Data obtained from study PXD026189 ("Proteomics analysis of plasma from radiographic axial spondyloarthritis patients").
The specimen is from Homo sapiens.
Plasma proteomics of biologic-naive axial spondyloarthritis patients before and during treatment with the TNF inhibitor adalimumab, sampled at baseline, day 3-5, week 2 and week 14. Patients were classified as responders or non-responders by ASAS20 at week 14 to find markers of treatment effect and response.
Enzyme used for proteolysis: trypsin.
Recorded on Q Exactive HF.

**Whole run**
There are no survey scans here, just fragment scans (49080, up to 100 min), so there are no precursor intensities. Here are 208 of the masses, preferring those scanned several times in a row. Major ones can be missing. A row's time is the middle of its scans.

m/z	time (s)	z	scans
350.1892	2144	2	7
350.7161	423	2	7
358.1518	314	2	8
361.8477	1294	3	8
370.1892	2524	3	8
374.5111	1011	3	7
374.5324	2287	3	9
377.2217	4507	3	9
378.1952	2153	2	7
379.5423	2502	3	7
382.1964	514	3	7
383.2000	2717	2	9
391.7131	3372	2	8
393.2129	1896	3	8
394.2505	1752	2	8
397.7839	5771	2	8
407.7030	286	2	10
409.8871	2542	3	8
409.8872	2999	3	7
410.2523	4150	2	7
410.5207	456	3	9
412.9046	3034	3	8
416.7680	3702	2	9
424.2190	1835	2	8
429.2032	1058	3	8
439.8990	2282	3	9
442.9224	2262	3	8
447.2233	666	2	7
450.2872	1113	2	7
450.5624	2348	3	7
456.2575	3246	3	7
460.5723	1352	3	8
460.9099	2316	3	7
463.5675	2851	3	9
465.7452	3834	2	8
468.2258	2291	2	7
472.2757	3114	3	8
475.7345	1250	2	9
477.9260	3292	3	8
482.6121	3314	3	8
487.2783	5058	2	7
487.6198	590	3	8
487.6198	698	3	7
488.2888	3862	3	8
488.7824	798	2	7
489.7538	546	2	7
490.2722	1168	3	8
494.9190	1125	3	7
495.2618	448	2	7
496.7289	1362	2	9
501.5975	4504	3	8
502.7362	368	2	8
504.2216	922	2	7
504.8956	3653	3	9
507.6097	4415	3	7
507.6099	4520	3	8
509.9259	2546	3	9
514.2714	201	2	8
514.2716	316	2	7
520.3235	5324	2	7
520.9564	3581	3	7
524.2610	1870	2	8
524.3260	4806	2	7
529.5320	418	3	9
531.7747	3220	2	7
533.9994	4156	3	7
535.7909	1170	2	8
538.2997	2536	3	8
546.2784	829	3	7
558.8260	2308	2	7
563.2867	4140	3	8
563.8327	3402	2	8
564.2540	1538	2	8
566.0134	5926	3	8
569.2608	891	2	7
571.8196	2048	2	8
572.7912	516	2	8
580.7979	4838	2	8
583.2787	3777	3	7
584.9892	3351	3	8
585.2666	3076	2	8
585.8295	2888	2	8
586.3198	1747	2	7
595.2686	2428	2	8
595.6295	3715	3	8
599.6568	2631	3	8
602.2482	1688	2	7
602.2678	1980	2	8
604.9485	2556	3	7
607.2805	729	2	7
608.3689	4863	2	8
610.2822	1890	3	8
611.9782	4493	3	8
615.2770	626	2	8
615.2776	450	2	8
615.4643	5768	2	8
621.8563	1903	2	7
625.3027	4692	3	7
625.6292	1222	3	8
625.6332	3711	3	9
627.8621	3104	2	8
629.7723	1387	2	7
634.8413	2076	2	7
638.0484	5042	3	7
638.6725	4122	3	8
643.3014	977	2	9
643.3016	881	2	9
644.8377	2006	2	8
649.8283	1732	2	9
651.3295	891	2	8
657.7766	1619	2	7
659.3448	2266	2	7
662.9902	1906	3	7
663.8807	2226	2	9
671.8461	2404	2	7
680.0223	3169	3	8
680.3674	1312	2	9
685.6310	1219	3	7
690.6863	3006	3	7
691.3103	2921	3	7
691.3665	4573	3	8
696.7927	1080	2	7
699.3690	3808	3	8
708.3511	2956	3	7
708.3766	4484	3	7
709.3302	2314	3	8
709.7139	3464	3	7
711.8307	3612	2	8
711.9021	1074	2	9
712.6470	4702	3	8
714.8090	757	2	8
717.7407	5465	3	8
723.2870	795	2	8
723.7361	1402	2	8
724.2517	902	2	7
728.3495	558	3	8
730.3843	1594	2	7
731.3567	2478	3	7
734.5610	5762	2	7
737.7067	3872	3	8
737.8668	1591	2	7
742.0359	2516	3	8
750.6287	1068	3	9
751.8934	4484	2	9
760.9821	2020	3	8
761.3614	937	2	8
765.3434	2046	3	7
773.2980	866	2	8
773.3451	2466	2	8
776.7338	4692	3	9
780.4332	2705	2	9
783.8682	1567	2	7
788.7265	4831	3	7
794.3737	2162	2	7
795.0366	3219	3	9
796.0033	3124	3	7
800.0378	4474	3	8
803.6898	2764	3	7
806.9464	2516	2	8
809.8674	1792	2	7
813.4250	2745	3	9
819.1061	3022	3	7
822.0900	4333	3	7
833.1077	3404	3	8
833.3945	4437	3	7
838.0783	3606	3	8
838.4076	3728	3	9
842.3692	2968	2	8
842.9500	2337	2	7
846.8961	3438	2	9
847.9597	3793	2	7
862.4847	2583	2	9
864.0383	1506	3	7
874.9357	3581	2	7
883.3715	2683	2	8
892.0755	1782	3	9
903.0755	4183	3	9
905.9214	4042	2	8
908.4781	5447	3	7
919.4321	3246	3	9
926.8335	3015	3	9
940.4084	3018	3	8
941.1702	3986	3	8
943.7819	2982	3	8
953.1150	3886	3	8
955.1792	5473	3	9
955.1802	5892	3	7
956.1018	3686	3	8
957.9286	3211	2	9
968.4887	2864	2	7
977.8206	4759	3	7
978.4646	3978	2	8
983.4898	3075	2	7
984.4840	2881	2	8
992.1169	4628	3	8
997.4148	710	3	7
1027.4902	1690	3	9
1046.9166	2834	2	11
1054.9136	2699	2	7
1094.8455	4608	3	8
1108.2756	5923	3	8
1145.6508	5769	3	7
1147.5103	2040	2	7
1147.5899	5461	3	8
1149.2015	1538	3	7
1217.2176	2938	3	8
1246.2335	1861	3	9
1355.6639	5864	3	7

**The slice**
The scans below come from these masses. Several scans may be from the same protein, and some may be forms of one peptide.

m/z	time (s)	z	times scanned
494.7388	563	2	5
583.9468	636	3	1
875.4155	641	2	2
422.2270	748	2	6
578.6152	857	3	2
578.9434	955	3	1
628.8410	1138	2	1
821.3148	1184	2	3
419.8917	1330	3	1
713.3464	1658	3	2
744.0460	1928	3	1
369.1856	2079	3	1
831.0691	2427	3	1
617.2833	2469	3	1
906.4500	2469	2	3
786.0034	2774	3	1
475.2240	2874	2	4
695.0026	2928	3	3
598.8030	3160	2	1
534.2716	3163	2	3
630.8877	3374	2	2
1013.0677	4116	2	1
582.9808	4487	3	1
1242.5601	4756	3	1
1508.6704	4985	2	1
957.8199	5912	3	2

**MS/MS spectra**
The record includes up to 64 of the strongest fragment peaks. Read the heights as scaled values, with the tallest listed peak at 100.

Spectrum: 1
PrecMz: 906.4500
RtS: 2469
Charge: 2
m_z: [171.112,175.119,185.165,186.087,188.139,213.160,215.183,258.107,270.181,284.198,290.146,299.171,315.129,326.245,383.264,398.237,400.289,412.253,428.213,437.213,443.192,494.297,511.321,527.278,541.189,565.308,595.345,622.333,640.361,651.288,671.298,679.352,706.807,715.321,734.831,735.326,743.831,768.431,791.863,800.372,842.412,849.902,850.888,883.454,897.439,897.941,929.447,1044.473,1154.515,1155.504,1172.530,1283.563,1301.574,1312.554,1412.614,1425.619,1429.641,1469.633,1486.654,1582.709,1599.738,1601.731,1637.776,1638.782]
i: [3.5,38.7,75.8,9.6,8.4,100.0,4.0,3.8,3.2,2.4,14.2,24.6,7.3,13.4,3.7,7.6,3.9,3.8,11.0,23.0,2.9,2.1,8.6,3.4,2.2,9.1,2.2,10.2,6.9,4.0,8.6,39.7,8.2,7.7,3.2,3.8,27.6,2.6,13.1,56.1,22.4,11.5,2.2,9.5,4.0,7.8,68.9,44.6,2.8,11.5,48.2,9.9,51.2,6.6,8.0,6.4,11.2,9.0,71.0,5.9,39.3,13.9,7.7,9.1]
Rank 1: IVLGQEQDSYGGKFDR
Assignment confidence: 99%
Explained peaks: internal-LG at 171.112; y1 at 175.119; a2 at 185.165; internal-GQ at 186.087; b2 at 213.160; internal-QE at 258.107; internal-VLG at 270.181; y2 at 290.146; internal-LGQ at 299.171; internal-GQE at 315.129; b3 at 326.245; b4 at 383.264; internal-VLGQ at 398.237; internal-LGQE at 428.213; y3 at 437.213; b5-NH3 at 494.297; b5 at 511.321; y4 at 565.308; y5 at 622.333; b6 at 640.361; y11^2+ at 651.288; y6 at 679.352; y12-NH3^2+ at 706.807; y12^2+ at 715.321; y13-H2O^2+ at 734.831; y13-H2O^2+ isotope at 735.326; y13^2+ at 743.831; b7 at 768.431; y14-NH3^2+ at 791.863; y14^2+ at 800.372; y7 at 842.412; y15^2+ at 849.902; b8 at 883.454; precursor-H2O^2+ at 897.439; precursor-NH3^2+ at 897.941; y8 at 929.447; y9 at 1044.473; y10-H2O at 1154.515; y10-NH3 at 1155.504; y10 at 1172.530; y11-H2O at 1283.563; y11 at 1301.574; y12-NH3 at 1412.614; y12 at 1429.641; y13-NH3 at 1469.633; y13 at 1486.654; y14-NH3 at 1582.709; y14 at 1599.738; b15 at 1637.776; b15 isotope at 1638.782

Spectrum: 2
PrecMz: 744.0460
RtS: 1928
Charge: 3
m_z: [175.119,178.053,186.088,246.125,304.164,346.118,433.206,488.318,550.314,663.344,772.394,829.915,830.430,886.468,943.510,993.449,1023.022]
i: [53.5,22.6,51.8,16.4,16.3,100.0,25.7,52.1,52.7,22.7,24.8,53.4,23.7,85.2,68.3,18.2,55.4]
Rank 1: GQC(+57.02)IINSN(+0.98)KDDRPKDLSLR
Assignment confidence: 50%
Lower-ranked matches: GQC(+57.02)IIN(+0.98)SNKDDRPKDLSLR - 35%
Explained peaks for the leading candidate: y1 at 175.119; b2 at 186.088; b3 at 346.118; y4 at 488.318; y9^2+ at 550.314; y14^2+ at 829.915; y15^2+ at 886.468; y17^2+ at 1023.022

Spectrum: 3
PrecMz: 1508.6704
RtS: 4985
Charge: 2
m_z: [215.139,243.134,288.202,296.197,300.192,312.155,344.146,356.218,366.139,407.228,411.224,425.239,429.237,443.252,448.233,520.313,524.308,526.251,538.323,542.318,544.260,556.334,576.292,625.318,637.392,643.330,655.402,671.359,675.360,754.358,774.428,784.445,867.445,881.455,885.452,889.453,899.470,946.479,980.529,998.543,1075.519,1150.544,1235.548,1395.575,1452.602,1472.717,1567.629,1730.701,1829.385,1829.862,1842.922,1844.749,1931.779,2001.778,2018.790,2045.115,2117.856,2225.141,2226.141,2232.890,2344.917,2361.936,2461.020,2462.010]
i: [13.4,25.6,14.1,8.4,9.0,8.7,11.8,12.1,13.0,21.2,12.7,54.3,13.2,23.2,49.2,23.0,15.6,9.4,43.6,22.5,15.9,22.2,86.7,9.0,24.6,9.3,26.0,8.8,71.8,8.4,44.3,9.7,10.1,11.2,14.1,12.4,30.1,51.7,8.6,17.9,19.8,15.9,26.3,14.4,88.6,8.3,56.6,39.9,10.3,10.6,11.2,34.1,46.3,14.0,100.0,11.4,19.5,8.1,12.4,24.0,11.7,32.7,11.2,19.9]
Rank 1: ELISLVEDVSSNYDGC(+57.02)C(+57.02)EGDVVQC(+57.02)IR
Assignment confidence: 99%
Explained peaks: a2 at 215.139; b2 at 243.134; y2 at 288.202; internal-SLV at 300.192; internal-VED at 344.146; b3 at 356.218; b4-H2O at 425.239; internal-SLVE at 429.237; b4 at 443.252; y3 at 448.233; b5-H2O at 538.323; b5 at 556.334; y4 at 576.292; b6-H2O at 637.392; b6 at 655.402; y5 at 675.360; y6 at 774.428; b7 at 784.445; b8-H2O at 881.455; y7 at 889.453; b8 at 899.470; y8 at 946.479; b9-H2O at 980.529; b9 at 998.543; y9 at 1075.519; y10 at 1235.548; y11 at 1395.575; y12 at 1452.602; y13 at 1567.629; y14 at 1730.701; y15 at 1844.749; y16 at 1931.779; y17-NH3 at 2001.778; y17 at 2018.790; y18 at 2117.856; y19 at 2232.890; y20-NH3 at 2344.917; y20 at 2361.936; y21 at 2461.020; y21 isotope at 2462.010

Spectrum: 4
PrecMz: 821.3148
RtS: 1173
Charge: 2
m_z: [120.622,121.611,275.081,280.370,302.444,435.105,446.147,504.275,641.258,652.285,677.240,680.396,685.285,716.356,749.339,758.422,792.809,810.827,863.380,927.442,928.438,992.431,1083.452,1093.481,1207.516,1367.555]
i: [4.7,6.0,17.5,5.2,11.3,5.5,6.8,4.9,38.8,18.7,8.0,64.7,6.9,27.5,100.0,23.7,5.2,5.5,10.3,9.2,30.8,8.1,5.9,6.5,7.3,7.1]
Rank 1: NC(+57.02)C(+57.02)NTENPPGC(+57.02)YR
Assignment confidence: 99%
Explained peaks: b2 at 275.081; b3 at 435.105; y5 at 652.285; y6 at 749.339; y7 at 863.380; y8 at 992.431; y9 at 1093.481; y10 at 1207.516; y11 at 1367.555

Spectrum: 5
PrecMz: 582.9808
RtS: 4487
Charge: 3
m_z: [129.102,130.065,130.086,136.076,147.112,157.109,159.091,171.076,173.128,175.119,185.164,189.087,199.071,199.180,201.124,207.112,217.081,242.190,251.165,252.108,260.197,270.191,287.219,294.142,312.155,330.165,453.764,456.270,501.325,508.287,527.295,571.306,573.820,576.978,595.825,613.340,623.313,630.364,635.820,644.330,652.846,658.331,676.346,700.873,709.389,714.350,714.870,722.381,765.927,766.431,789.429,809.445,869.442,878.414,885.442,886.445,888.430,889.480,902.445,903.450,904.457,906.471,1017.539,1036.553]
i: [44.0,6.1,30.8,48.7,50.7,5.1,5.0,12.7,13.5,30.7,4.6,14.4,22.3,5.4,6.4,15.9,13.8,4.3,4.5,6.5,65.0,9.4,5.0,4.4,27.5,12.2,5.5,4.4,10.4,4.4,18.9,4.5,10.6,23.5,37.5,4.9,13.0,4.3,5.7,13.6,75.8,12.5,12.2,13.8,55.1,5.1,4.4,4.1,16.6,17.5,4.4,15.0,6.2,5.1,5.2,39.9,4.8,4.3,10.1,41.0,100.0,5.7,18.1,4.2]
Rank 1: ESLLNHFLYEVARR
Assignment confidence: 99%
Explained peaks: Y immonium at 136.076; y1-H2O at 157.109; internal-SL-CO at 173.128; y1 at 175.119; a2 at 189.087; b2-H2O at 199.071; internal-SL at 201.124; b2 at 217.081; y4^2+ at 251.165; internal-NH at 252.108; b3-H2O at 312.155; b3 at 330.165; y7^2+ at 453.764; y4 at 501.325; y8^2+ at 527.295; precursor-H2O^3+ at 576.978; y9^2+ at 595.825; y5-NH3 at 613.340; y5 at 630.364; y10-NH3^2+ at 644.330; y10^2+ at 652.846; b6-H2O at 676.346; y11-NH3^2+ at 700.873; y11^2+ at 709.389; y12^2+ at 765.927; y12^2+ isotope at 766.431; y13^2+ at 809.445; y7-NH3 at 889.480; y8-NH3 at 1036.553

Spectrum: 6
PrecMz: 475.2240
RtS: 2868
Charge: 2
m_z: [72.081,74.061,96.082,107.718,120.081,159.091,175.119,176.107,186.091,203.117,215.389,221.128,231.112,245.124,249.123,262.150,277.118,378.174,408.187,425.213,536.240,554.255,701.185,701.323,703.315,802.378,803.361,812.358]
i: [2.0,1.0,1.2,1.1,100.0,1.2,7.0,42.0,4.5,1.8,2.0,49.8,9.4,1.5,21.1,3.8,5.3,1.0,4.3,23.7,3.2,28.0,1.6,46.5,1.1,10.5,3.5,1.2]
Rank 1: FTFEYSR
Assignment confidence: 99%
Explained peaks: T immonium at 74.061; F immonium at 120.081; y1 at 175.119; a2 at 221.128; b2-H2O at 231.112; y2-NH3 at 245.124; b2 at 249.123; y2 at 262.150; internal-FE at 277.118; y3-NH3 at 408.187; y3 at 425.213; y4-H2O at 536.240; y4 at 554.255; y5 at 701.323; y6 at 802.378

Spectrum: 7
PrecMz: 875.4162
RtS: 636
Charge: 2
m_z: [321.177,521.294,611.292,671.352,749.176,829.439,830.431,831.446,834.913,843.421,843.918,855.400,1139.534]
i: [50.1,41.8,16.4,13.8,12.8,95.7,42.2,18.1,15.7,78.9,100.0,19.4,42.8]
Rank 1: VM(+15.99)NHIC(+57.02)SKQDSISSK
Assignment confidence: 60%
Explained peaks: y3 at 321.177; y5 at 521.294; b5 at 611.292; precursor-CH4SO^2+ at 843.421; precursor-CH4SO^2+ isotope at 843.918; y10 at 1139.534

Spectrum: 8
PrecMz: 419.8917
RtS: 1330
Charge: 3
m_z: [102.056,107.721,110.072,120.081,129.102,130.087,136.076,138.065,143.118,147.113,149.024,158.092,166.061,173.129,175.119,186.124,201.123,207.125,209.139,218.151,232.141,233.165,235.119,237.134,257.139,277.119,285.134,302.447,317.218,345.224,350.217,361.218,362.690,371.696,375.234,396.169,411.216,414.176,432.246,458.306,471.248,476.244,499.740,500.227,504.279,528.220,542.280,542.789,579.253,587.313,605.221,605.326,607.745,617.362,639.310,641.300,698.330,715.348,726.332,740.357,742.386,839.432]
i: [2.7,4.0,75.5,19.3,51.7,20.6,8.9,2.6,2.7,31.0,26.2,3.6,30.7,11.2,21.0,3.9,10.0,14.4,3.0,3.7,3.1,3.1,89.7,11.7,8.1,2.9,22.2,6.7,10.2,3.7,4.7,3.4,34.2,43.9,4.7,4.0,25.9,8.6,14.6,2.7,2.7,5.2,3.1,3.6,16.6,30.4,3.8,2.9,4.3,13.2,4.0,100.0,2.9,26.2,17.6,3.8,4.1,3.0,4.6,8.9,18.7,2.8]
Rank 1: HFQ(+0.98)NLGKDGLK
Assignment confidence: 98%
Explained peaks: H immonium at 110.072; F immonium at 120.081; y1-H2O at 129.102; y1-NH3 at 130.087; y1 at 147.113; a2 at 257.139; b2 at 285.134; y3 at 317.218; b3-H2O at 396.169; b3 at 414.176; y4 at 432.246; b9^2+ at 499.740; a4 at 500.227; b4 at 528.220; y6 at 617.362; b5 at 641.300; b6 at 698.330

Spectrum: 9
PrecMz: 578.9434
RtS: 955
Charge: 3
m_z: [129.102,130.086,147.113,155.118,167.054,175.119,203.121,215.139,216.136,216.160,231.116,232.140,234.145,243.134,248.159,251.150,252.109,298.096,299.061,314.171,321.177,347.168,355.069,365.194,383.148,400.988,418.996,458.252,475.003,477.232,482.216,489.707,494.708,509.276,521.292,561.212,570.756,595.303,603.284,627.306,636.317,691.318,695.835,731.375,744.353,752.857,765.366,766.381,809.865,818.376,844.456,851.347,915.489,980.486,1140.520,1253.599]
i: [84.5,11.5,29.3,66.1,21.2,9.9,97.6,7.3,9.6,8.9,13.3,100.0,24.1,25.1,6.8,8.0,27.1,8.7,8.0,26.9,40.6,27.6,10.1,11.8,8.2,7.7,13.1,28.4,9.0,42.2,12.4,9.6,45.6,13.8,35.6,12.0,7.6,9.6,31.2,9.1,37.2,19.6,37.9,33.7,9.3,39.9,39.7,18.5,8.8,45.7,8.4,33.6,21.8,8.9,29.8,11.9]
Rank 1: VMNHIC(+57.02)SKQ(+0.98)DSISSK
Assignment confidence: 99%
Explained peaks: y1-H2O at 129.102; y1-NH3 at 130.086; y1 at 147.113; a2 at 203.121; y2-H2O at 216.136; b2 at 231.116; y2 at 234.145; internal-HI at 251.150; internal-NH at 252.109; y3 at 321.177; internal-NHI at 365.194; internal-MNH at 383.148; b4 at 482.216; y5 at 521.292; b5 at 595.303; y11^2+ at 627.306; y6 at 636.317; y12^2+ at 695.835; y13^2+ at 752.857; y7 at 765.366; y14-NH3^2+ at 809.865; y14^2+ at 818.376; y9 at 980.486; y10 at 1140.520; y11 at 1253.599

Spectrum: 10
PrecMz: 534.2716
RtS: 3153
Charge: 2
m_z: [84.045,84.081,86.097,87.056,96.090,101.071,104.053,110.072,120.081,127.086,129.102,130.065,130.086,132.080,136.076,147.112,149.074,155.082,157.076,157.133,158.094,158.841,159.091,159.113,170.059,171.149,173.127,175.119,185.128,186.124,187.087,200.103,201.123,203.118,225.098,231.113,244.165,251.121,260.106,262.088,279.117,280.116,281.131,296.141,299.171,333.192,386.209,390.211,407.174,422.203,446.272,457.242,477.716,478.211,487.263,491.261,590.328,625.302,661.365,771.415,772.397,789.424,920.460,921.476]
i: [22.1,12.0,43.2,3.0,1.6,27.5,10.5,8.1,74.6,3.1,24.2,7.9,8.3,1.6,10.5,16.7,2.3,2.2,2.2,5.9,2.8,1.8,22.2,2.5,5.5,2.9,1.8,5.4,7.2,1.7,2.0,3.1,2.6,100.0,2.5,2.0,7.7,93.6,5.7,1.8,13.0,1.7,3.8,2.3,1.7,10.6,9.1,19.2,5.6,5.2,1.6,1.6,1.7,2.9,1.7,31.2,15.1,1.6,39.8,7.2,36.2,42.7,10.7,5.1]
Rank 1: FMQAVTGWK
Assignment confidence: 99%
Explained peaks: Q-NH3 immonium at 84.045; K-NH3 immonium at 84.081; Q immonium at 101.071; M immonium at 104.053; F immonium at 120.081; y1-H2O at 129.102; y1-NH3 at 130.086; y1 at 147.112; W immonium at 159.091; internal-VT-CO at 173.127; internal-QA at 200.103; internal-VT at 201.123; a2 at 251.121; internal-MQ at 260.106; b2 at 279.117; internal-QAV at 299.171; y2 at 333.192; y7-H2O^2+ at 386.209; y3 at 390.211; b3 at 407.174; b4 at 478.211; y4 at 491.261; y5 at 590.328; y6 at 661.365; y7-H2O at 771.415; y7-NH3 at 772.397; y7 at 789.424; y8 at 920.460

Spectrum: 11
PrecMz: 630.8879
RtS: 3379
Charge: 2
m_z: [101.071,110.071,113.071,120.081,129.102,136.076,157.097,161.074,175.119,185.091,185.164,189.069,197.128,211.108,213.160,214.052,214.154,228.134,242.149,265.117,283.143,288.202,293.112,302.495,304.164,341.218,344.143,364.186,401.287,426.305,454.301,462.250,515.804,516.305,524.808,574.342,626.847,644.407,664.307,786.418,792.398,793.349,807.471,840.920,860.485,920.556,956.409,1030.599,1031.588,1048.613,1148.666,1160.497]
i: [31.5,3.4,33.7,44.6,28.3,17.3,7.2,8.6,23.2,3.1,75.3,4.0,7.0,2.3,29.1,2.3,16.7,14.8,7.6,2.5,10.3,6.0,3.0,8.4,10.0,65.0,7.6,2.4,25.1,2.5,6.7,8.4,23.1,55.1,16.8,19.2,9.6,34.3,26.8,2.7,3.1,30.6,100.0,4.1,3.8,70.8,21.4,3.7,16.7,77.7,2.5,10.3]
Rank 1: IVQIYKDLLR
Assignment confidence: 99%
Explained peaks: Q immonium at 101.071; Y immonium at 136.076; y1 at 175.119; a2 at 185.164; b2 at 213.160; internal-QI-CO at 214.154; internal-VQ at 228.134; internal-QI at 242.149; y2 at 288.202; b3 at 341.218; y3 at 401.287; a4 at 426.305; b4 at 454.301; y8-H2O^2+ at 515.804; y8^2+ at 524.808; y9^2+ at 574.342; y5 at 644.407; y6 at 807.471; b7 at 860.485; y7 at 920.556; y8-H2O at 1030.599; y8-NH3 at 1031.588; y8 at 1048.613

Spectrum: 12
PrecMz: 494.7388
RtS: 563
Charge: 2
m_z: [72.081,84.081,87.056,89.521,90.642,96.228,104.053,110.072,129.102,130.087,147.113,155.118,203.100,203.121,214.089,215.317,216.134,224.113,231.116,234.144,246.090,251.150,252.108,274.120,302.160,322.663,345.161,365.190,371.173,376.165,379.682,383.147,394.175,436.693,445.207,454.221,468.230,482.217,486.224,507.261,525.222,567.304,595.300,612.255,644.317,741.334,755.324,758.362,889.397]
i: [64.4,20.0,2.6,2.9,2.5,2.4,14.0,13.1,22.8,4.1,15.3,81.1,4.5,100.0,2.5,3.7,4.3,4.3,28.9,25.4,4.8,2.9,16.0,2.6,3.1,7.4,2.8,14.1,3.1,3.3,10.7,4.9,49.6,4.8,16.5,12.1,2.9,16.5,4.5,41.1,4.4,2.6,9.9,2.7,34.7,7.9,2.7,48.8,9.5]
Relative to scan 9, the neutral mass is about 746.35 Da lighter. Shared peaks include scan 9's b2, b4, b5, y1 and y2. Moved by the same mass, divided by the ion's charge: scan 9's y10 to 394.175 (y3 here), y11 to 507.261 (y4 here), y12^2+ to 322.663 (y5^2+ here), y13^2+ to 379.682 (y6^2+ here), y14^2+ to 445.207 (y7^2+ here).
Rank 1: VMNHIC(+57.02)SK
Assignment confidence: 99%
Explained peaks: V immonium at 72.081; K-NH3 immonium at 84.081; N immonium at 87.056; M immonium at 104.053; H immonium at 110.072; y1-H2O at 129.102; y1-NH3 at 130.087; y1 at 147.113; a2 at 203.121; y2-H2O at 216.134; internal-NH-CO at 224.113; b2 at 231.116; y2 at 234.144; internal-MN at 246.090; internal-HI at 251.150; internal-NH at 252.108; internal-IC(+57.02) at 274.120; y5^2+ at 322.663; b3 at 345.161; internal-NHI at 365.190; y6-NH3^2+ at 371.173; y3-H2O at 376.165; y6^2+ at 379.682; internal-MNH at 383.147; y3 at 394.175; y7-NH3^2+ at 436.693; y7^2+ at 445.207; a4 at 454.221; b4 at 482.217; precursor-NH3^2+ at 486.224; y4 at 507.261; internal-NHIC(+57.02) at 525.222; a5 at 567.304; b5 at 595.300; y5 at 644.317; y6-NH3 at 741.334; b6 at 755.324; y6 at 758.362; y7 at 889.397

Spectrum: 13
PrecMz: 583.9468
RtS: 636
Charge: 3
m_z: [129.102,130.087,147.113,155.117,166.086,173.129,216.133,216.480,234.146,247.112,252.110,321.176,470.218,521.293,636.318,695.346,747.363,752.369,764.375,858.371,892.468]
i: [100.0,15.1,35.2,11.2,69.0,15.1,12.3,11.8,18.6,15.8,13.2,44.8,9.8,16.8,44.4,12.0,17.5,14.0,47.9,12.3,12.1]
Against scan 9, the neutral mass is about 15.01 Da heavier. Shared peaks include scan 9's y1, y2, y3, y5 and y6.
Rank 1: VM(+15.99)NHIC(+57.02)SKQDSISSK
Assignment confidence: 99%
Explained peaks: y1-H2O at 129.102; y1-NH3 at 130.087; y1 at 147.113; y2-H2O at 216.133; y2 at 234.146; b2 at 247.112; internal-NH at 252.110; y3 at 321.176; y5 at 521.293; y6 at 636.318; y12^2+ at 695.346; y7-NH3 at 747.363; y13^2+ at 752.369; y7 at 764.375; b7 at 858.371; y8 at 892.468

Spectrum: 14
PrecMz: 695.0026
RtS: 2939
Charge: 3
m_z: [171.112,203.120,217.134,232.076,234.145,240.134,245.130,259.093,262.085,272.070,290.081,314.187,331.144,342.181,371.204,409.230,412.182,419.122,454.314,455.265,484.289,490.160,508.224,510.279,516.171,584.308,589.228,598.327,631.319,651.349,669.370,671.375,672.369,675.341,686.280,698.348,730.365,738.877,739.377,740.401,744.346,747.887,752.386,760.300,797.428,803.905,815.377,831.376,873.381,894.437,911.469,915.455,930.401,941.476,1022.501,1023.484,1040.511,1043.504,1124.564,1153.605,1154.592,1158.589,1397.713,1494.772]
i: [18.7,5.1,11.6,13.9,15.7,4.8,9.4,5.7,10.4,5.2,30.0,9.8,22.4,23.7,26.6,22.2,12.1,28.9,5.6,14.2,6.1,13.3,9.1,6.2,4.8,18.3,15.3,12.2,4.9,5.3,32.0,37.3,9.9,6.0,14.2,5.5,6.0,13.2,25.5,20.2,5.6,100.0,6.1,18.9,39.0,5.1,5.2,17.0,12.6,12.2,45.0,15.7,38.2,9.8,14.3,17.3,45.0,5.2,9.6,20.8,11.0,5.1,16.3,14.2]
Rank 1: VAC(+57.02)EEPPFIENGAANLHSK
Assignment confidence: 99%
Explained peaks: b2 at 171.112; internal-PF-CO at 217.134; internal-AC(+57.02) at 232.076; y2 at 234.145; internal-PF at 245.130; internal-EE at 259.093; internal-C(+57.02)E-CO at 262.085; internal-C(+57.02)E-H2O at 272.070; internal-C(+57.02)E at 290.081; b3 at 331.144; internal-PPF at 342.181; y3 at 371.204; internal-C(+57.02)EE at 419.122; internal-PPFI at 455.265; y4 at 484.289; internal-AC(+57.02)EE at 490.160; internal-PPFIE at 584.308; b5 at 589.228; y5 at 598.327; y6-H2O at 651.349; y6 at 669.370; b6 at 686.280; internal-PPFIEN at 698.348; y14-H2O^2+ at 738.877; y14-NH3^2+ at 739.377; y7 at 740.401; y14^2+ at 747.887; y8 at 797.428; y15-NH3^2+ at 803.905; y9-NH3 at 894.437; y9 at 911.469; b8 at 930.401; y10-H2O at 1022.501; y10-NH3 at 1023.484; y10 at 1040.511; y11 at 1153.605; y13 at 1397.713; y14 at 1494.772

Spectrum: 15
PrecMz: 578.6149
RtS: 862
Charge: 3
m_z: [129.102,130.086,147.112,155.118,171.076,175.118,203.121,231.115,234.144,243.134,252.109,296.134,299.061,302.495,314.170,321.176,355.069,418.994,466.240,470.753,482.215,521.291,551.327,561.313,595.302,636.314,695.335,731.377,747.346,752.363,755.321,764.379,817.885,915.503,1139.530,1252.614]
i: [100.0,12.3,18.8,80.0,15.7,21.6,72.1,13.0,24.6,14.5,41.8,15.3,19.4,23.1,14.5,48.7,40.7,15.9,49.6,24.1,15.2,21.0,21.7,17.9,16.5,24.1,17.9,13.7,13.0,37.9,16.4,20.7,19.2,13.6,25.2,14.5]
Relative to scan 9, this peptide measures about 0.99 Da lighter. Recurring here: scan 9's b2, b4, b5, y1, y2, y3, y5 and y6. Moved by the same mass, divided by the ion's charge: that scan's y7 to 764.379, y10 to 1139.530, y11 to 1252.614, y12^2+ to 695.335, y13^2+ to 752.363.
Rank 1: VMNHIC(+57.02)SKQDSISSK
Assignment confidence: 99%
Explained peaks: y1-H2O at 129.102; y1-NH3 at 130.086; y1 at 147.112; a2 at 203.121; b2 at 231.115; y2 at 234.144; internal-NH at 252.109; y3 at 321.176; b4 at 482.215; y5 at 521.291; b5 at 595.302; y6 at 636.314; y12^2+ at 695.335; y7-NH3 at 747.346; y13^2+ at 752.363; y7 at 764.379; y14^2+ at 817.885; y10 at 1139.530; y11 at 1252.614

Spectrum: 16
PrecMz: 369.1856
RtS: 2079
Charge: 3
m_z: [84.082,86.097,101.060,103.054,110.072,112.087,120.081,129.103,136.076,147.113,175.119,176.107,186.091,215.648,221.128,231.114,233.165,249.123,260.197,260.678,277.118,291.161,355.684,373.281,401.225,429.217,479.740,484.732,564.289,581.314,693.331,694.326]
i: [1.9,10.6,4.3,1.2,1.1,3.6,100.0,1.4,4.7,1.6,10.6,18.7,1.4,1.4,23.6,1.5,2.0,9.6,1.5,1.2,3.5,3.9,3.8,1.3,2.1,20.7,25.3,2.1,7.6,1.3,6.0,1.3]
Against scan 6, this peptide measures about 156.10 Da heavier. The peaks in common include that scan's b2 and y1. Moved by the same mass: that scan's y3 to 581.314 (y4 here).
Rank 1: FTFEYSRR
Assignment confidence: 99%
Explained peaks: R-NH3 immonium at 112.087; F immonium at 120.081; Y immonium at 136.076; y1 at 175.119; a2 at 221.128; b2-H2O at 231.114; b2 at 249.123; internal-FE at 277.118; y4^2+ at 291.161; y5^2+ at 355.684; y3-NH3 at 401.225; y6^2+ at 429.217; y7^2+ at 479.740; y4-NH3 at 564.289; y4 at 581.314; y5-NH3 at 693.331

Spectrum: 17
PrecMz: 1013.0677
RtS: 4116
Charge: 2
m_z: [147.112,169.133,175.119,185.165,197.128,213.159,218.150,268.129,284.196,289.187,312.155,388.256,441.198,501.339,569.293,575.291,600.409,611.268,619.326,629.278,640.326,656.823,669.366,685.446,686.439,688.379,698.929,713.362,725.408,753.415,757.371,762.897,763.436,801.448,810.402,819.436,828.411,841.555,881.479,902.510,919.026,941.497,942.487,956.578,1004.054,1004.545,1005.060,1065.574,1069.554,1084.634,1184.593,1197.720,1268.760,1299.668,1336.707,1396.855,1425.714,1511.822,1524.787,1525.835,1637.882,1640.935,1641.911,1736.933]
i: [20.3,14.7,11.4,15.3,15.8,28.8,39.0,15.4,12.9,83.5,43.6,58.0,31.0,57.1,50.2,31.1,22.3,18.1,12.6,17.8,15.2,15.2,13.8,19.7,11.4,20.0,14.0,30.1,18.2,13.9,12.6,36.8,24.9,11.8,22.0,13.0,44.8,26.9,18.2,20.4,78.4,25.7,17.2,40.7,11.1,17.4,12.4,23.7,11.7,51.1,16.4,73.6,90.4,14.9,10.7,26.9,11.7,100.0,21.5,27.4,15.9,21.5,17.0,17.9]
Rank 1: TSPVDEKALQDQLVLVAAK
Assignment confidence: 99%
Explained peaks: y1 at 147.112; internal-PV-CO at 169.133; internal-LV-CO at 185.165; internal-PV at 197.128; internal-LV at 213.159; y2 at 218.150; b3-H2O at 268.129; internal-LVA at 284.196; y3 at 289.187; internal-PVD at 312.155; y4 at 388.256; internal-PVDE at 441.198; y5 at 501.339; internal-PVDEK at 569.293; y6 at 600.409; b6-H2O at 611.268; b6 at 629.278; internal-PVDEKA at 640.326; b12^2+ at 656.823; y13^2+ at 698.929; b13^2+ at 713.362; b7 at 757.371; b14^2+ at 762.897; b8-H2O at 810.402; b15^2+ at 819.436; b8 at 828.411; y8 at 841.555; y17^2+ at 919.026; b9 at 941.497; y9 at 956.578; precursor-H2O^2+ at 1004.054; precursor-NH3^2+ at 1004.545; b10 at 1069.554; y10 at 1084.634; b11 at 1184.593; y11 at 1197.720; y12 at 1268.760; y13 at 1396.855; b13 at 1425.714; b14 at 1524.787; b15 at 1637.882; y15 at 1640.935; b16 at 1736.933

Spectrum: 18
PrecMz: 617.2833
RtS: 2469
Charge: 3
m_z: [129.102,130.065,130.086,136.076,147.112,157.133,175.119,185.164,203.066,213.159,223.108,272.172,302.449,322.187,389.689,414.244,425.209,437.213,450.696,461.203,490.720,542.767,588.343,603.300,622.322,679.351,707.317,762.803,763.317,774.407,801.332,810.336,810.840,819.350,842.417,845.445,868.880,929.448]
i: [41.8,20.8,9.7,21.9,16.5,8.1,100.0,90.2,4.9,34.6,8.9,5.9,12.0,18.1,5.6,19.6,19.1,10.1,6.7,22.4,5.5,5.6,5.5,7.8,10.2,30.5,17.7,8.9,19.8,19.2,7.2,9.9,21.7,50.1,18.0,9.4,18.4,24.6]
Relative to scan 1, the neutral mass is about 37.94 Da heavier. Shared peaks include scan 1's b2, y1, y3, y5, y6, y7 and y8. Shifted by that mass, divided by the ion's charge: that scan's y13^2+ to 762.803, y14^2+ to 819.350, y15^2+ to 868.880.
Rank 1: IVLGQEQDSYGGKFDR with a calcium ion in place of two protons (+37.947 Da) (unlocalised)
Assignment confidence: 90%
Explained peaks: Y immonium at 136.076; y1 at 175.119; a2 at 185.164; internal-DS at 203.066; b2 at 213.159; y3 at 437.213; y5 at 622.322; y6 at 679.351; b13^2+ at 707.317; y13^2+ at 762.803; y14-H2O^2+ at 810.336; y14-NH3^2+ at 810.840; y14^2+ at 819.350; y7 at 842.417; y15^2+ at 868.880; y8 at 929.448

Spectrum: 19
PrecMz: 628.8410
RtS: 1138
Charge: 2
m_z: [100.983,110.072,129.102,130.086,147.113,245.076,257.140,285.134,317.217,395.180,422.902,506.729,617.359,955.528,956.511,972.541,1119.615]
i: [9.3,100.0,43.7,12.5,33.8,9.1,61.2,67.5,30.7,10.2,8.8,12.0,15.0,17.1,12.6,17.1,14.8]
Relative to scan 8, the neutral mass is about 0.99 Da lighter. The peaks in common include scan 8's b2, y1, y3 and y6.
Rank 1: HFQNLGKDGLK
Assignment confidence: 99%
Explained peaks: H immonium at 110.072; y1-H2O at 129.102; y1-NH3 at 130.086; y1 at 147.113; a2 at 257.140; b2 at 285.134; y3 at 317.217; b3-H2O at 395.180; y6 at 617.359; y9-NH3 at 955.528; y9 at 972.541; y10 at 1119.615

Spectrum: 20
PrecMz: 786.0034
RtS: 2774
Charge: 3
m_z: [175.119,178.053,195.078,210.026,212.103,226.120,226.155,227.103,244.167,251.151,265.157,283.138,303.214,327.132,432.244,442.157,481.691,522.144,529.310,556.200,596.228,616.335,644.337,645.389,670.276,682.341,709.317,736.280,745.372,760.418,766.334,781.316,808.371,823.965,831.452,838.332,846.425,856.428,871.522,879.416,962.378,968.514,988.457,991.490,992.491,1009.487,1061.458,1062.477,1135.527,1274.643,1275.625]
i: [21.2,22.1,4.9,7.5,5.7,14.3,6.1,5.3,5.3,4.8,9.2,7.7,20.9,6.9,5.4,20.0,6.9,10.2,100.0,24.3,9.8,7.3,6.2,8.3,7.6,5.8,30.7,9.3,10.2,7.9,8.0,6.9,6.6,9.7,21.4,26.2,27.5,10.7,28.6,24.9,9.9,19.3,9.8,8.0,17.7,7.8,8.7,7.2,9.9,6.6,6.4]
Rank 1: C(+57.02)C(+57.02)KAESPEVC(+57.02)FNEESPKIGN(+0.98)
Assignment confidence: 90%
Explained peaks: y5^2+ at 265.157; y4 at 432.244; b8^2+ at 481.691; y5 at 529.310; y6 at 616.335; b6 at 736.280; y7 at 745.372; b8 at 962.378; y9 at 988.457; y18-H2O^2+ at 1009.487; b9 at 1061.458; y10 at 1135.527

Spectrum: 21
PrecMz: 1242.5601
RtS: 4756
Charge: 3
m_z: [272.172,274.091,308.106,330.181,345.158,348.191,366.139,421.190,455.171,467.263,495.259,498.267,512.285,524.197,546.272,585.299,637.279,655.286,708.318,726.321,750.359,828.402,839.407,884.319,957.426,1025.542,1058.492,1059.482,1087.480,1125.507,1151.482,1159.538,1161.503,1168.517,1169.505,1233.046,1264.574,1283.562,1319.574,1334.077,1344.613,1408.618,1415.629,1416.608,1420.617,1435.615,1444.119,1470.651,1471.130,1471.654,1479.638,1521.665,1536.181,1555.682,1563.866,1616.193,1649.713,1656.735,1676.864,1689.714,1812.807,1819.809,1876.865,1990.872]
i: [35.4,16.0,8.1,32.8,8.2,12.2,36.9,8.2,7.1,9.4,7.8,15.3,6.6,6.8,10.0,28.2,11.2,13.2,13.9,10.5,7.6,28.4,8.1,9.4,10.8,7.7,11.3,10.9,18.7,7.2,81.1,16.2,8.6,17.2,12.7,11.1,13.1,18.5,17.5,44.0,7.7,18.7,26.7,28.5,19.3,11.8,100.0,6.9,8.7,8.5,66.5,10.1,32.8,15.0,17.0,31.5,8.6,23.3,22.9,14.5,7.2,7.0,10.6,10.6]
Rank 1: LSFFC(+57.02)LAGYTTESGRQEEQTTC(+57.02)TTEGWSPEPR
Assignment confidence: 99%
Explained peaks: y2 at 272.172; internal-FC(+57.02) at 308.106; b3-H2O at 330.181; internal-C(+57.02)LA at 345.158; b3 at 348.191; internal-FC(+57.02)L at 421.190; internal-FFC(+57.02) at 455.171; a4 at 467.263; b4 at 495.259; y4 at 498.267; y5 at 585.299; b5-H2O at 637.279; b5 at 655.286; b6-H2O at 750.359; y7 at 828.402; b7 at 839.407; y8 at 957.426; y9 at 1058.492; b9 at 1059.482; y18-H2O^2+ at 1087.480; y10 at 1159.538; y20^2+ at 1168.517; y21^2+ at 1233.046; y22^2+ at 1283.562; y11 at 1319.574; y23^2+ at 1334.077; y24^2+ at 1415.629; y12 at 1420.617; y25-NH3^2+ at 1435.615; y25^2+ at 1444.119; y26-H2O^2+ at 1470.651; y26-NH3^2+ at 1471.130; y26^2+ at 1479.638; y13 at 1521.665; y27^2+ at 1536.181; y28^2+ at 1616.193; y14 at 1649.713; y29^2+ at 1689.714

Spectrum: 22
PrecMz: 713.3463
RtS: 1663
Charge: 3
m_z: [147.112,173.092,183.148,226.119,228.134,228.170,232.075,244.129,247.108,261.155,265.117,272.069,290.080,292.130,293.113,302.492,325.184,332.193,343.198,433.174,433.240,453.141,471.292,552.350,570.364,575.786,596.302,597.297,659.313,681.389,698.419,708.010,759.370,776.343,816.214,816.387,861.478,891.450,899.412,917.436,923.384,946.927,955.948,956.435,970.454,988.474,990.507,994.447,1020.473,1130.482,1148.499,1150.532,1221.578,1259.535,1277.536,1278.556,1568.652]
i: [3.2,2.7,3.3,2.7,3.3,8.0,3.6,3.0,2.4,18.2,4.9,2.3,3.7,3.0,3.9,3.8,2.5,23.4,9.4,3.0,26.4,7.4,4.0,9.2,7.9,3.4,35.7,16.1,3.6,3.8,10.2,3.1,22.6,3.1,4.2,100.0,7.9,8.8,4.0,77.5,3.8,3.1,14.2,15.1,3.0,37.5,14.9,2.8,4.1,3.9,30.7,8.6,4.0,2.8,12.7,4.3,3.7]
Rank 1: VKDKVQYEC(+57.02)ATGYYTAGGK
Assignment confidence: 99%
Explained peaks: y1 at 147.112; internal-AT at 173.092; internal-VQ at 228.134; b2 at 228.170; internal-C(+57.02)A at 232.075; y3-NH3 at 244.129; internal-YT-H2O at 247.108; y3 at 261.155; internal-YT at 265.117; internal-EC(+57.02)-H2O at 272.069; internal-EC(+57.02) at 290.080; internal-QY at 292.130; internal-YE at 293.113; b3-H2O at 325.184; y4 at 332.193; b3 at 343.198; y5 at 433.240; internal-YEC(+57.02) at 453.141; b4 at 471.292; b5-H2O at 552.350; b5 at 570.364; b9^2+ at 575.786; y6 at 596.302; b6-NH3 at 681.389; b6 at 698.419; y7 at 759.370; y8 at 816.387; b7 at 861.478; y9-H2O at 899.412; y9 at 917.436; y17-H2O^2+ at 946.927; y17^2+ at 955.948; y10-H2O at 970.454; y10 at 988.474; b8 at 990.507; y11-H2O at 1130.482; y11 at 1148.499; b10 at 1221.578; y12-H2O at 1259.535; y12 at 1277.536; y14 at 1568.652

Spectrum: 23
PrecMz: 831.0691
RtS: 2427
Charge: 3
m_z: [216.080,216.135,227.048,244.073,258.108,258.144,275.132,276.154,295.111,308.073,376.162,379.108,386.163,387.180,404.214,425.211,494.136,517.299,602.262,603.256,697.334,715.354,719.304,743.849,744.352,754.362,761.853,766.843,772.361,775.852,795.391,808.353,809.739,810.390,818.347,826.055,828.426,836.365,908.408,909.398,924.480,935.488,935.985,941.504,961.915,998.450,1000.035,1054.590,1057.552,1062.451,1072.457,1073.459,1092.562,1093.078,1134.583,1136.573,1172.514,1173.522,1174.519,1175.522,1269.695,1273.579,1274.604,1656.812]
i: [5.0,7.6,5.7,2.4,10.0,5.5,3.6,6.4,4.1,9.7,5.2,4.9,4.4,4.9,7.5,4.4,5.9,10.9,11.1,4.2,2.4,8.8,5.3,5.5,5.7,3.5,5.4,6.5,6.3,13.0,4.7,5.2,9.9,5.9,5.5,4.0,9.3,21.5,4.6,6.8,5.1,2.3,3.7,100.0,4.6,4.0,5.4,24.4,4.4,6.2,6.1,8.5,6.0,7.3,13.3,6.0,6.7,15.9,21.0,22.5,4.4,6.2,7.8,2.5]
Rank 1: C(+57.02)M(+15.99)ADKTLPEC(+57.02)SKLPNNVLQEK
Assignment confidence: 99%
Explained peaks: internal-SK at 216.135; b2-CH4SO at 244.073; internal-QE at 258.108; y2-H2O at 258.144; y2 at 276.154; b2 at 308.073; internal-C(+57.02)SK at 376.162; b3 at 379.108; y3-NH3 at 387.180; y3 at 404.214; internal-PNNV at 425.211; b4 at 494.136; y4 at 517.299; internal-PEC(+57.02)SK at 602.262; b12^2+ at 719.304; b13-H2O^2+ at 766.843; b7-CH4SO at 772.361; b13^2+ at 775.852; precursor-CH4SO^3+ at 809.739; b7-H2O at 818.347; y14^2+ at 828.426; b7 at 836.365; y8-NH3 at 924.480; y16^2+ at 935.488; y16^2+ isotope at 935.985; y8 at 941.504; y9 at 1054.590; b9 at 1062.451; y19^2+ at 1092.562; y11 at 1269.695

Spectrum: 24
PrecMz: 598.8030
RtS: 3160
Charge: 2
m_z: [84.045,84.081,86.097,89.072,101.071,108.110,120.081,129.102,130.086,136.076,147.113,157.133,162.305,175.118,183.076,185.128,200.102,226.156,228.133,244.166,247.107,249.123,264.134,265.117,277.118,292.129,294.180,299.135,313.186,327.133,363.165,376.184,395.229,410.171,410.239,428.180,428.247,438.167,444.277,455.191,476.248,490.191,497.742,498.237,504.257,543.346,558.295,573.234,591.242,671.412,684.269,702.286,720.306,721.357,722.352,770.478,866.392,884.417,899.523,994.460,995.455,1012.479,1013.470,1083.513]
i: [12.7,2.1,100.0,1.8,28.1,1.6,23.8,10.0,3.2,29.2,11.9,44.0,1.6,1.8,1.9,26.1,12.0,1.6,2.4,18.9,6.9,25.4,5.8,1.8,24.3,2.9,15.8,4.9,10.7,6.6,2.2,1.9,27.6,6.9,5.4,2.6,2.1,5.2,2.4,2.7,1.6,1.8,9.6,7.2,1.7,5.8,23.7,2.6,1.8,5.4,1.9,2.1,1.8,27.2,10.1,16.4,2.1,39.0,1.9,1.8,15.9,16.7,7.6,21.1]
Rank 1: IAQYYYTFK
Assignment confidence: 99%
Explained peaks: Q-NH3 immonium at 84.045; K-NH3 immonium at 84.081; L/I immonium at 86.097; Q immonium at 101.071; F immonium at 120.081; y1-H2O at 129.102; y1-NH3 at 130.086; Y immonium at 136.076; y1 at 147.113; a2 at 157.133; b2 at 185.128; internal-AQ at 200.102; internal-YT-H2O at 247.107; internal-TF at 249.123; internal-QY-CO at 264.134; internal-YT at 265.117; internal-QY at 292.129; y2 at 294.180; b3 at 313.186; internal-YY at 327.133; internal-AQY at 363.165; y3 at 395.229; internal-YYT-H2O at 410.171; internal-YYT at 428.180; internal-QYY at 455.191; b4 at 476.248; y7-H2O^2+ at 497.742; y7-NH3^2+ at 498.237; y4 at 558.295; internal-YYYT at 591.242; y5 at 721.357; y6 at 884.417; y7-H2O at 994.460; y7-NH3 at 995.455; y7 at 1012.479; y8 at 1083.513

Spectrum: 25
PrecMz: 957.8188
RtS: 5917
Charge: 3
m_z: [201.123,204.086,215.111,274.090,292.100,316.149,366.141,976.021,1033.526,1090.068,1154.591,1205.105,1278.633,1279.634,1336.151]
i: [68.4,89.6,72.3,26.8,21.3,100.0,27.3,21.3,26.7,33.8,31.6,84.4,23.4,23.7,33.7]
Rank 1: SLDFTELDVAAEKIDRFMQ(+0.98)AVTGWK
Assignment confidence: 70%
Explained peaks: b2 at 201.123; b3 at 316.149; y17^2+ at 976.021; y18^2+ at 1033.526; y19^2+ at 1090.068; y20^2+ at 1154.591; y21^2+ at 1205.105; y22^2+ at 1278.633; y23^2+ at 1336.151

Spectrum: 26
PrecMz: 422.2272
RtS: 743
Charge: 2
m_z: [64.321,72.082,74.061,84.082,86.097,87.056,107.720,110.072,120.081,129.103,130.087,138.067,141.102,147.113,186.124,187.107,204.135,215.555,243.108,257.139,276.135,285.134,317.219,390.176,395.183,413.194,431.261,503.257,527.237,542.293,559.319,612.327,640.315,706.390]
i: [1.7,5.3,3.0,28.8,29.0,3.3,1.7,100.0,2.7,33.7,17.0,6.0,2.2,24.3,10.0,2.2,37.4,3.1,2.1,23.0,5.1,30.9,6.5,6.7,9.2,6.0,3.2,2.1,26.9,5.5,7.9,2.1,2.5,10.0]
Against scan 19, the neutral mass is about 413.23 Da lighter. Shared peaks include scan 19's b2 and y1. Shifted by that mass: that scan's y6 to 204.135 (y2 here), y9 to 559.319 (y5 here), y10 to 706.390 (y6 here).
Rank 1: HFQNLGK
Assignment confidence: 99%
Explained peaks: K-NH3 immonium at 84.082; L/I immonium at 86.097; N immonium at 87.056; H immonium at 110.072; F immonium at 120.081; y1-H2O at 129.103; y1-NH3 at 130.087; y1 at 147.113; y2-H2O at 186.124; y2-NH3 at 187.107; y2 at 204.135; internal-QN at 243.108; a2 at 257.139; internal-FQ at 276.135; b2 at 285.134; y3 at 317.219; internal-FQN at 390.176; b3-H2O at 395.183; b3 at 413.194; y4 at 431.261; b4 at 527.237; y5-NH3 at 542.293; y5 at 559.319; a5 at 612.327; b5 at 640.315; y6 at 706.390

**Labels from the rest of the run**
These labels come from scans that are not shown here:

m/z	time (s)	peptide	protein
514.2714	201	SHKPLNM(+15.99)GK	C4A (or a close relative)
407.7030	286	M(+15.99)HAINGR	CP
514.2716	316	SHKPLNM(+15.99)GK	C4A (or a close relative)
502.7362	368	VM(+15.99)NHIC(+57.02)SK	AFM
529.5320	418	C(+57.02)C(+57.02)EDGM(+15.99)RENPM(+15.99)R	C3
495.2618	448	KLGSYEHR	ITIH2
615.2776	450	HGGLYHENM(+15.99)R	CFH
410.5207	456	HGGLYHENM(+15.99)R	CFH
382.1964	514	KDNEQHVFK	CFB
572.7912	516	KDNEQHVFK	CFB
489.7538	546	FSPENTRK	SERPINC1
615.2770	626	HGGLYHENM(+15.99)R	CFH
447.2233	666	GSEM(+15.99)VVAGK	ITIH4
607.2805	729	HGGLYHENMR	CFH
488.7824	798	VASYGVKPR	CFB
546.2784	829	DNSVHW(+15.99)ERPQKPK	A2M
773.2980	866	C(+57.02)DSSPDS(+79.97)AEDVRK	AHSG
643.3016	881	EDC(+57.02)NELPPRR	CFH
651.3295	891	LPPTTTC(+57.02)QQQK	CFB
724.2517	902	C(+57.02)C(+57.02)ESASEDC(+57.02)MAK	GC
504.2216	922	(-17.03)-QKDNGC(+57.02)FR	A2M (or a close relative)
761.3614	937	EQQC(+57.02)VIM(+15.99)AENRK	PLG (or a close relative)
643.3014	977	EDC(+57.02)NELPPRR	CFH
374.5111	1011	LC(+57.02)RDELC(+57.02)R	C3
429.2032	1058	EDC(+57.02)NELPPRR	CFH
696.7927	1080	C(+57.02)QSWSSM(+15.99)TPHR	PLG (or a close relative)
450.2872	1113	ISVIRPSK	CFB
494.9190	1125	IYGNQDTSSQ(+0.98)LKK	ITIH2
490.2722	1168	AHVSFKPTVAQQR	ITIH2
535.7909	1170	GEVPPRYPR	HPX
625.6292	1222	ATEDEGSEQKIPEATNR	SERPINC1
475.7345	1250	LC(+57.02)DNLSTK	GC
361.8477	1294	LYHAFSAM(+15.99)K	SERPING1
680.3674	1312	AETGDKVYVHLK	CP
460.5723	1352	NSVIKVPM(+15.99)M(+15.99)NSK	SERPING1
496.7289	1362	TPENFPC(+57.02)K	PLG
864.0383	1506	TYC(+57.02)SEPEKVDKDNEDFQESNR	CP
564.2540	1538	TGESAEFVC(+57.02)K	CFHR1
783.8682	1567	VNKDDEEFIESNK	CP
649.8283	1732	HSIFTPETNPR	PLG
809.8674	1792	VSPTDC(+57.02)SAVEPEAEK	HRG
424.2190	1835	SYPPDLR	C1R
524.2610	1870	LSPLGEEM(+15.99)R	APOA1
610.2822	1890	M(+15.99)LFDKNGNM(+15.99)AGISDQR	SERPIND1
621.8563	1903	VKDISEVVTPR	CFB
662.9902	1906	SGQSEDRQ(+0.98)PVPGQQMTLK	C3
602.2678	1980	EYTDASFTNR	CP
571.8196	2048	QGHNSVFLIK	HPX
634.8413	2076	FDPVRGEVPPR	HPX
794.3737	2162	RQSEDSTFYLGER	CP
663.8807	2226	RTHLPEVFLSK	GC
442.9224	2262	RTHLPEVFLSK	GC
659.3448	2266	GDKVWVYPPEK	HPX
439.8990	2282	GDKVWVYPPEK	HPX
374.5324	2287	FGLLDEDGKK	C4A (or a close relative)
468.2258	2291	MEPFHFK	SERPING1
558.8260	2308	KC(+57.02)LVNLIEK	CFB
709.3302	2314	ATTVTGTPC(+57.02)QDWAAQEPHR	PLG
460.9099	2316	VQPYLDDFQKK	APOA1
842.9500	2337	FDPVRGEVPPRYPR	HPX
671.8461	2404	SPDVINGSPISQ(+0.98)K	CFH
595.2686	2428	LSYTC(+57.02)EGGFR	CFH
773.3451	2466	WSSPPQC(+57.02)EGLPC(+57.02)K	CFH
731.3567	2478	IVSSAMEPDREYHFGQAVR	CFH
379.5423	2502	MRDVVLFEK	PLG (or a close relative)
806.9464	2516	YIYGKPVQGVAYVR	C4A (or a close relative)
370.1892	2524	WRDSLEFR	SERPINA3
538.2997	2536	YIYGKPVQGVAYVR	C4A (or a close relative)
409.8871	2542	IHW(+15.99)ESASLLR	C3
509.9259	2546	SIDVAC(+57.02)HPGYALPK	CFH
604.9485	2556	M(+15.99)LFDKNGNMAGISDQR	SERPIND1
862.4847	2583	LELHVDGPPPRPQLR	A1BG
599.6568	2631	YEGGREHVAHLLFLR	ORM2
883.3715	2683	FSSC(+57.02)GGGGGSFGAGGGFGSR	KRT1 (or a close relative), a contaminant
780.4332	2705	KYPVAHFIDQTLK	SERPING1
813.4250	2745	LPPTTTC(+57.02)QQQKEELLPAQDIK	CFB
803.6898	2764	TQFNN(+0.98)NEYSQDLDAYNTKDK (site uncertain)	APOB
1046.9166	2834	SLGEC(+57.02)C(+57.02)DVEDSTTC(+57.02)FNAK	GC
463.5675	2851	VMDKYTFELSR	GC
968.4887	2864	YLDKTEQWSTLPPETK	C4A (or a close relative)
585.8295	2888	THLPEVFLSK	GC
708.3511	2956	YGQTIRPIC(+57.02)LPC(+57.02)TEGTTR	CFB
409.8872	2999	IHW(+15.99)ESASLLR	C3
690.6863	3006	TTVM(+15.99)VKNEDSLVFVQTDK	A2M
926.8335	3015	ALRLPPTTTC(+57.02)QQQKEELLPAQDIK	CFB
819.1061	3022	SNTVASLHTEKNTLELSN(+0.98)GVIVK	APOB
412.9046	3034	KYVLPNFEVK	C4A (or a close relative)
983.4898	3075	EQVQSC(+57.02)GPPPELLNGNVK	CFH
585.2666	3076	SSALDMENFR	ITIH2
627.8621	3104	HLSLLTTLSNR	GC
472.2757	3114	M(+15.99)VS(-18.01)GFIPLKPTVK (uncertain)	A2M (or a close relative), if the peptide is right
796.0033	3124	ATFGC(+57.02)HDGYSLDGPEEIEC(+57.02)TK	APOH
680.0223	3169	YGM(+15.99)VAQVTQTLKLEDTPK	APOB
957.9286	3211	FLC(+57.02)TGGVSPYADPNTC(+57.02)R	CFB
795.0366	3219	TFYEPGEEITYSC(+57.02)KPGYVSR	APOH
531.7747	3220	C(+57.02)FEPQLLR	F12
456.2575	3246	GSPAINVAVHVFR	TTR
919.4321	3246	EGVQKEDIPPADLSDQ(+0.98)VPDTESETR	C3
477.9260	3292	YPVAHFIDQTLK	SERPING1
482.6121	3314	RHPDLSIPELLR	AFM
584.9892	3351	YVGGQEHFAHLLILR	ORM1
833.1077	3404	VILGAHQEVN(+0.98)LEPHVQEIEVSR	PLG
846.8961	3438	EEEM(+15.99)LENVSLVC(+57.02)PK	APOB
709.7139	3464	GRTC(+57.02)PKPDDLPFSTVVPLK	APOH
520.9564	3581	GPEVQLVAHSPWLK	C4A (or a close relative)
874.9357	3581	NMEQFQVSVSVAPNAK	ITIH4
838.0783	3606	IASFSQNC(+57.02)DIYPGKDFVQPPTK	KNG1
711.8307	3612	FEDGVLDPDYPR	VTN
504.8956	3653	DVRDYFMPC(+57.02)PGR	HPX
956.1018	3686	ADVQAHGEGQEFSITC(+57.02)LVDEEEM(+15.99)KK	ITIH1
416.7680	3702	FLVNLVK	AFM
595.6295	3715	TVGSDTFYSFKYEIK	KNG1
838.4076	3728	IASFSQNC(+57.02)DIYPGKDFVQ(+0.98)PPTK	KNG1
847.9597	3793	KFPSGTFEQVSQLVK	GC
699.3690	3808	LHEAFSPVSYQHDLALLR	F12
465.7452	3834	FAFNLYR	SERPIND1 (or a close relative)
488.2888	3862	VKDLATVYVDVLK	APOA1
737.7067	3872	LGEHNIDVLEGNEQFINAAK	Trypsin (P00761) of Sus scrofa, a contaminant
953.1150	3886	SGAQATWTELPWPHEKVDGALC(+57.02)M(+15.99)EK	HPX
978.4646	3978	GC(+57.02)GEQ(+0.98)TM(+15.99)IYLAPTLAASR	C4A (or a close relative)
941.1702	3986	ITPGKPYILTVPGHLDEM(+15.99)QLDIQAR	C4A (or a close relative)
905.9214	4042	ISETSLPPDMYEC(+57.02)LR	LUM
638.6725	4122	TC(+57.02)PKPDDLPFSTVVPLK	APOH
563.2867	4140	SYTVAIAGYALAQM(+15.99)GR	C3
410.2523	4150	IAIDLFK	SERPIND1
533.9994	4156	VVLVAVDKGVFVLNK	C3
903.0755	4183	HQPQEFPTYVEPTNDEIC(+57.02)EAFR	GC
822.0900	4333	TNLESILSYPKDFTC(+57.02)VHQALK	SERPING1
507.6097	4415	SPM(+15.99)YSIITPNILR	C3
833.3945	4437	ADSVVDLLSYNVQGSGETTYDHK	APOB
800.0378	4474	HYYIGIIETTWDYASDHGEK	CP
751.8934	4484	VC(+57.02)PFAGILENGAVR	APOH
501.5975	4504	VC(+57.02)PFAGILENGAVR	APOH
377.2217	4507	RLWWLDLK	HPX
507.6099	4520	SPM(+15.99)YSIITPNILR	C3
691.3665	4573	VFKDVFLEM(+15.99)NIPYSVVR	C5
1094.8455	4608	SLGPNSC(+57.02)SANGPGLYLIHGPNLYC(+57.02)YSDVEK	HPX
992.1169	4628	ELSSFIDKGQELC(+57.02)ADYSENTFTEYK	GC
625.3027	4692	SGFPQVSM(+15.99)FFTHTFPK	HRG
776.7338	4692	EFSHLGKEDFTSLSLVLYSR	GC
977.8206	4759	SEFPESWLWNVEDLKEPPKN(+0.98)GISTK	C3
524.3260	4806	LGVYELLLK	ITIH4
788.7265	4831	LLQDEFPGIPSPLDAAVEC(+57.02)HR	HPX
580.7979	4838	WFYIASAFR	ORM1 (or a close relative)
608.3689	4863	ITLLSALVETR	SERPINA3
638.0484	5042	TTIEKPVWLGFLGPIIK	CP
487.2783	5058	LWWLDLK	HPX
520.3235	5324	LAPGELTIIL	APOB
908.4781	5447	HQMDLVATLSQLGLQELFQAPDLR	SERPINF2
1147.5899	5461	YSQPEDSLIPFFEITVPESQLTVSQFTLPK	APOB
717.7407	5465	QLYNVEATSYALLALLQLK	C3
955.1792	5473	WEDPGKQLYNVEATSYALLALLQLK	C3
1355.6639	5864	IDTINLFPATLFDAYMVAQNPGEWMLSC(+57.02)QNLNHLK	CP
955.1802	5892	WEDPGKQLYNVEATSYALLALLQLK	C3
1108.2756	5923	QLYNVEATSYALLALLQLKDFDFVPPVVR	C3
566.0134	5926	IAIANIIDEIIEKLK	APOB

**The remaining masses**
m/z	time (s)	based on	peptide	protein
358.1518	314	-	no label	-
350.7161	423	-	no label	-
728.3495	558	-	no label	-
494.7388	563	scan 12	VMNHIC(+57.02)SK	AFM
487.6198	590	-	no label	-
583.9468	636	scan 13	VM(+15.99)NHIC(+57.02)SKQDSISSK	AFM
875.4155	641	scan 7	VM(+15.99)NHIC(+57.02)SKQDSISSK (uncertain)	AFM, if the peptide is right
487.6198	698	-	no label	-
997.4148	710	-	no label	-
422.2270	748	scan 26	HFQNLGK	AFM
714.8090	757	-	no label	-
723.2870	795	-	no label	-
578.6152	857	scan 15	VMNHIC(+57.02)SKQDSISSK	AFM
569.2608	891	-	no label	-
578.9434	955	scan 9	VMNHIC(+57.02)SKQ(+0.98)DSISSK	AFM
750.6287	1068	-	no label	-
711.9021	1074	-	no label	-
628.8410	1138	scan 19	HFQNLGKDGLK	AFM
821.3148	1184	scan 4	NC(+57.02)C(+57.02)NTENPPGC(+57.02)YR	AFM
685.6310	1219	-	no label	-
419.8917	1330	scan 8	HFQ(+0.98)NLGKDGLK	AFM
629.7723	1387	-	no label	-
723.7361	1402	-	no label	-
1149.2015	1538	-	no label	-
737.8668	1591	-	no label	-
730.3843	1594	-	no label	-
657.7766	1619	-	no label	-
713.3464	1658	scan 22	VKDKVQYEC(+57.02)ATGYYTAGGK	F13B
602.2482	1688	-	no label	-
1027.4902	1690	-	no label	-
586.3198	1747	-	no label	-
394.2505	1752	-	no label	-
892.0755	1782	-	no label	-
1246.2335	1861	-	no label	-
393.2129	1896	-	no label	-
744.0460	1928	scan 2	GQC(+57.02)IINSN(+0.98)KDDRPKDLSLR (site uncertain)	AFM
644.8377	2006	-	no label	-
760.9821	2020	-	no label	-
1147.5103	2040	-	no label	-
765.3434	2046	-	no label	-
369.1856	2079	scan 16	FTFEYSRR	AFM
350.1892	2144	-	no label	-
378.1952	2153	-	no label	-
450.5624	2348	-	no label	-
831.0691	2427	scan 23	C(+57.02)M(+15.99)ADKTLPEC(+57.02)SKLPNNVLQEK	AFM
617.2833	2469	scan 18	IVLGQEQDSYGGKFDR plus a calcium ion in place of two protons (+37.947 Da), site not determined	APCS
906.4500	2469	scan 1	IVLGQEQDSYGGKFDR	APCS
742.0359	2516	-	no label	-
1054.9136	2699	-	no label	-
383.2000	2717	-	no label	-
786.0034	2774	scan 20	C(+57.02)C(+57.02)KAESPEVC(+57.02)FNEESPKIGN(+0.98)	AFM
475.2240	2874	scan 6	FTFEYSR	AFM
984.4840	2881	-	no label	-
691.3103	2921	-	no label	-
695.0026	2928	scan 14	VAC(+57.02)EEPPFIENGAANLHSK	F13B
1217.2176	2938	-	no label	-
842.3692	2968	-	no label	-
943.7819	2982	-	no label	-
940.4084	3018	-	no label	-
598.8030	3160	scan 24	IAQYYYTFK	F13B
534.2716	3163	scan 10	FMQAVTGWK	AGT
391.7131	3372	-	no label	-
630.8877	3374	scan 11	IVQIYKDLLR	AFM
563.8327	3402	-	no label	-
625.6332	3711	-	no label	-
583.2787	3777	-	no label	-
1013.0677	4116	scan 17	TSPVDEKALQDQLVLVAAK	AGT
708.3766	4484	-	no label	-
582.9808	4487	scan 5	ESLLNHFLYEVARR	AFM
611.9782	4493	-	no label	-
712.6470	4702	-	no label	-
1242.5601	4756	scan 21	LSFFC(+57.02)LAGYTTESGRQEEQTTC(+57.02)TTEGWSPEPR	F13B
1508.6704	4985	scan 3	ELISLVEDVSSNYDGC(+57.02)C(+57.02)EGDVVQC(+57.02)IR	AFM
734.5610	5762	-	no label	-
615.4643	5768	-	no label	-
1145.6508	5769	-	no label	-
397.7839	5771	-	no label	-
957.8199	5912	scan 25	SLDFTELDVAAEKIDRFMQ(+0.98)AVTGWK (uncertain)	AGT, if the peptide is right

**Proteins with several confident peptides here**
- Scans 2, 3, 4, 5, 6, 8, 9, 11, 12, 13, 15, 16, 19, 20, 23 and 26: 13 peptides of Afamin (AFM, P43652). These scans cover residues 77-97, 156-169, 254-279, 284-298, 311-329, 354-361, 373-395, 418-428 and 580-599 of its 599 residues. Scan 7 may belong here too.
- Scans 10 and 17: 2 peptides of Angiotensinogen (AGT, P01019). These scans cover residues 67-85 and 245-253 of its 476 residues. Scan 25 may belong here too.
- Scans 14, 21, 22 and 24: 4 peptides of Coagulation factor XIII B chain (F13B, P05160). These scans cover residues 35-43, 55-86, 172-190 and 334-352 of its 661 residues.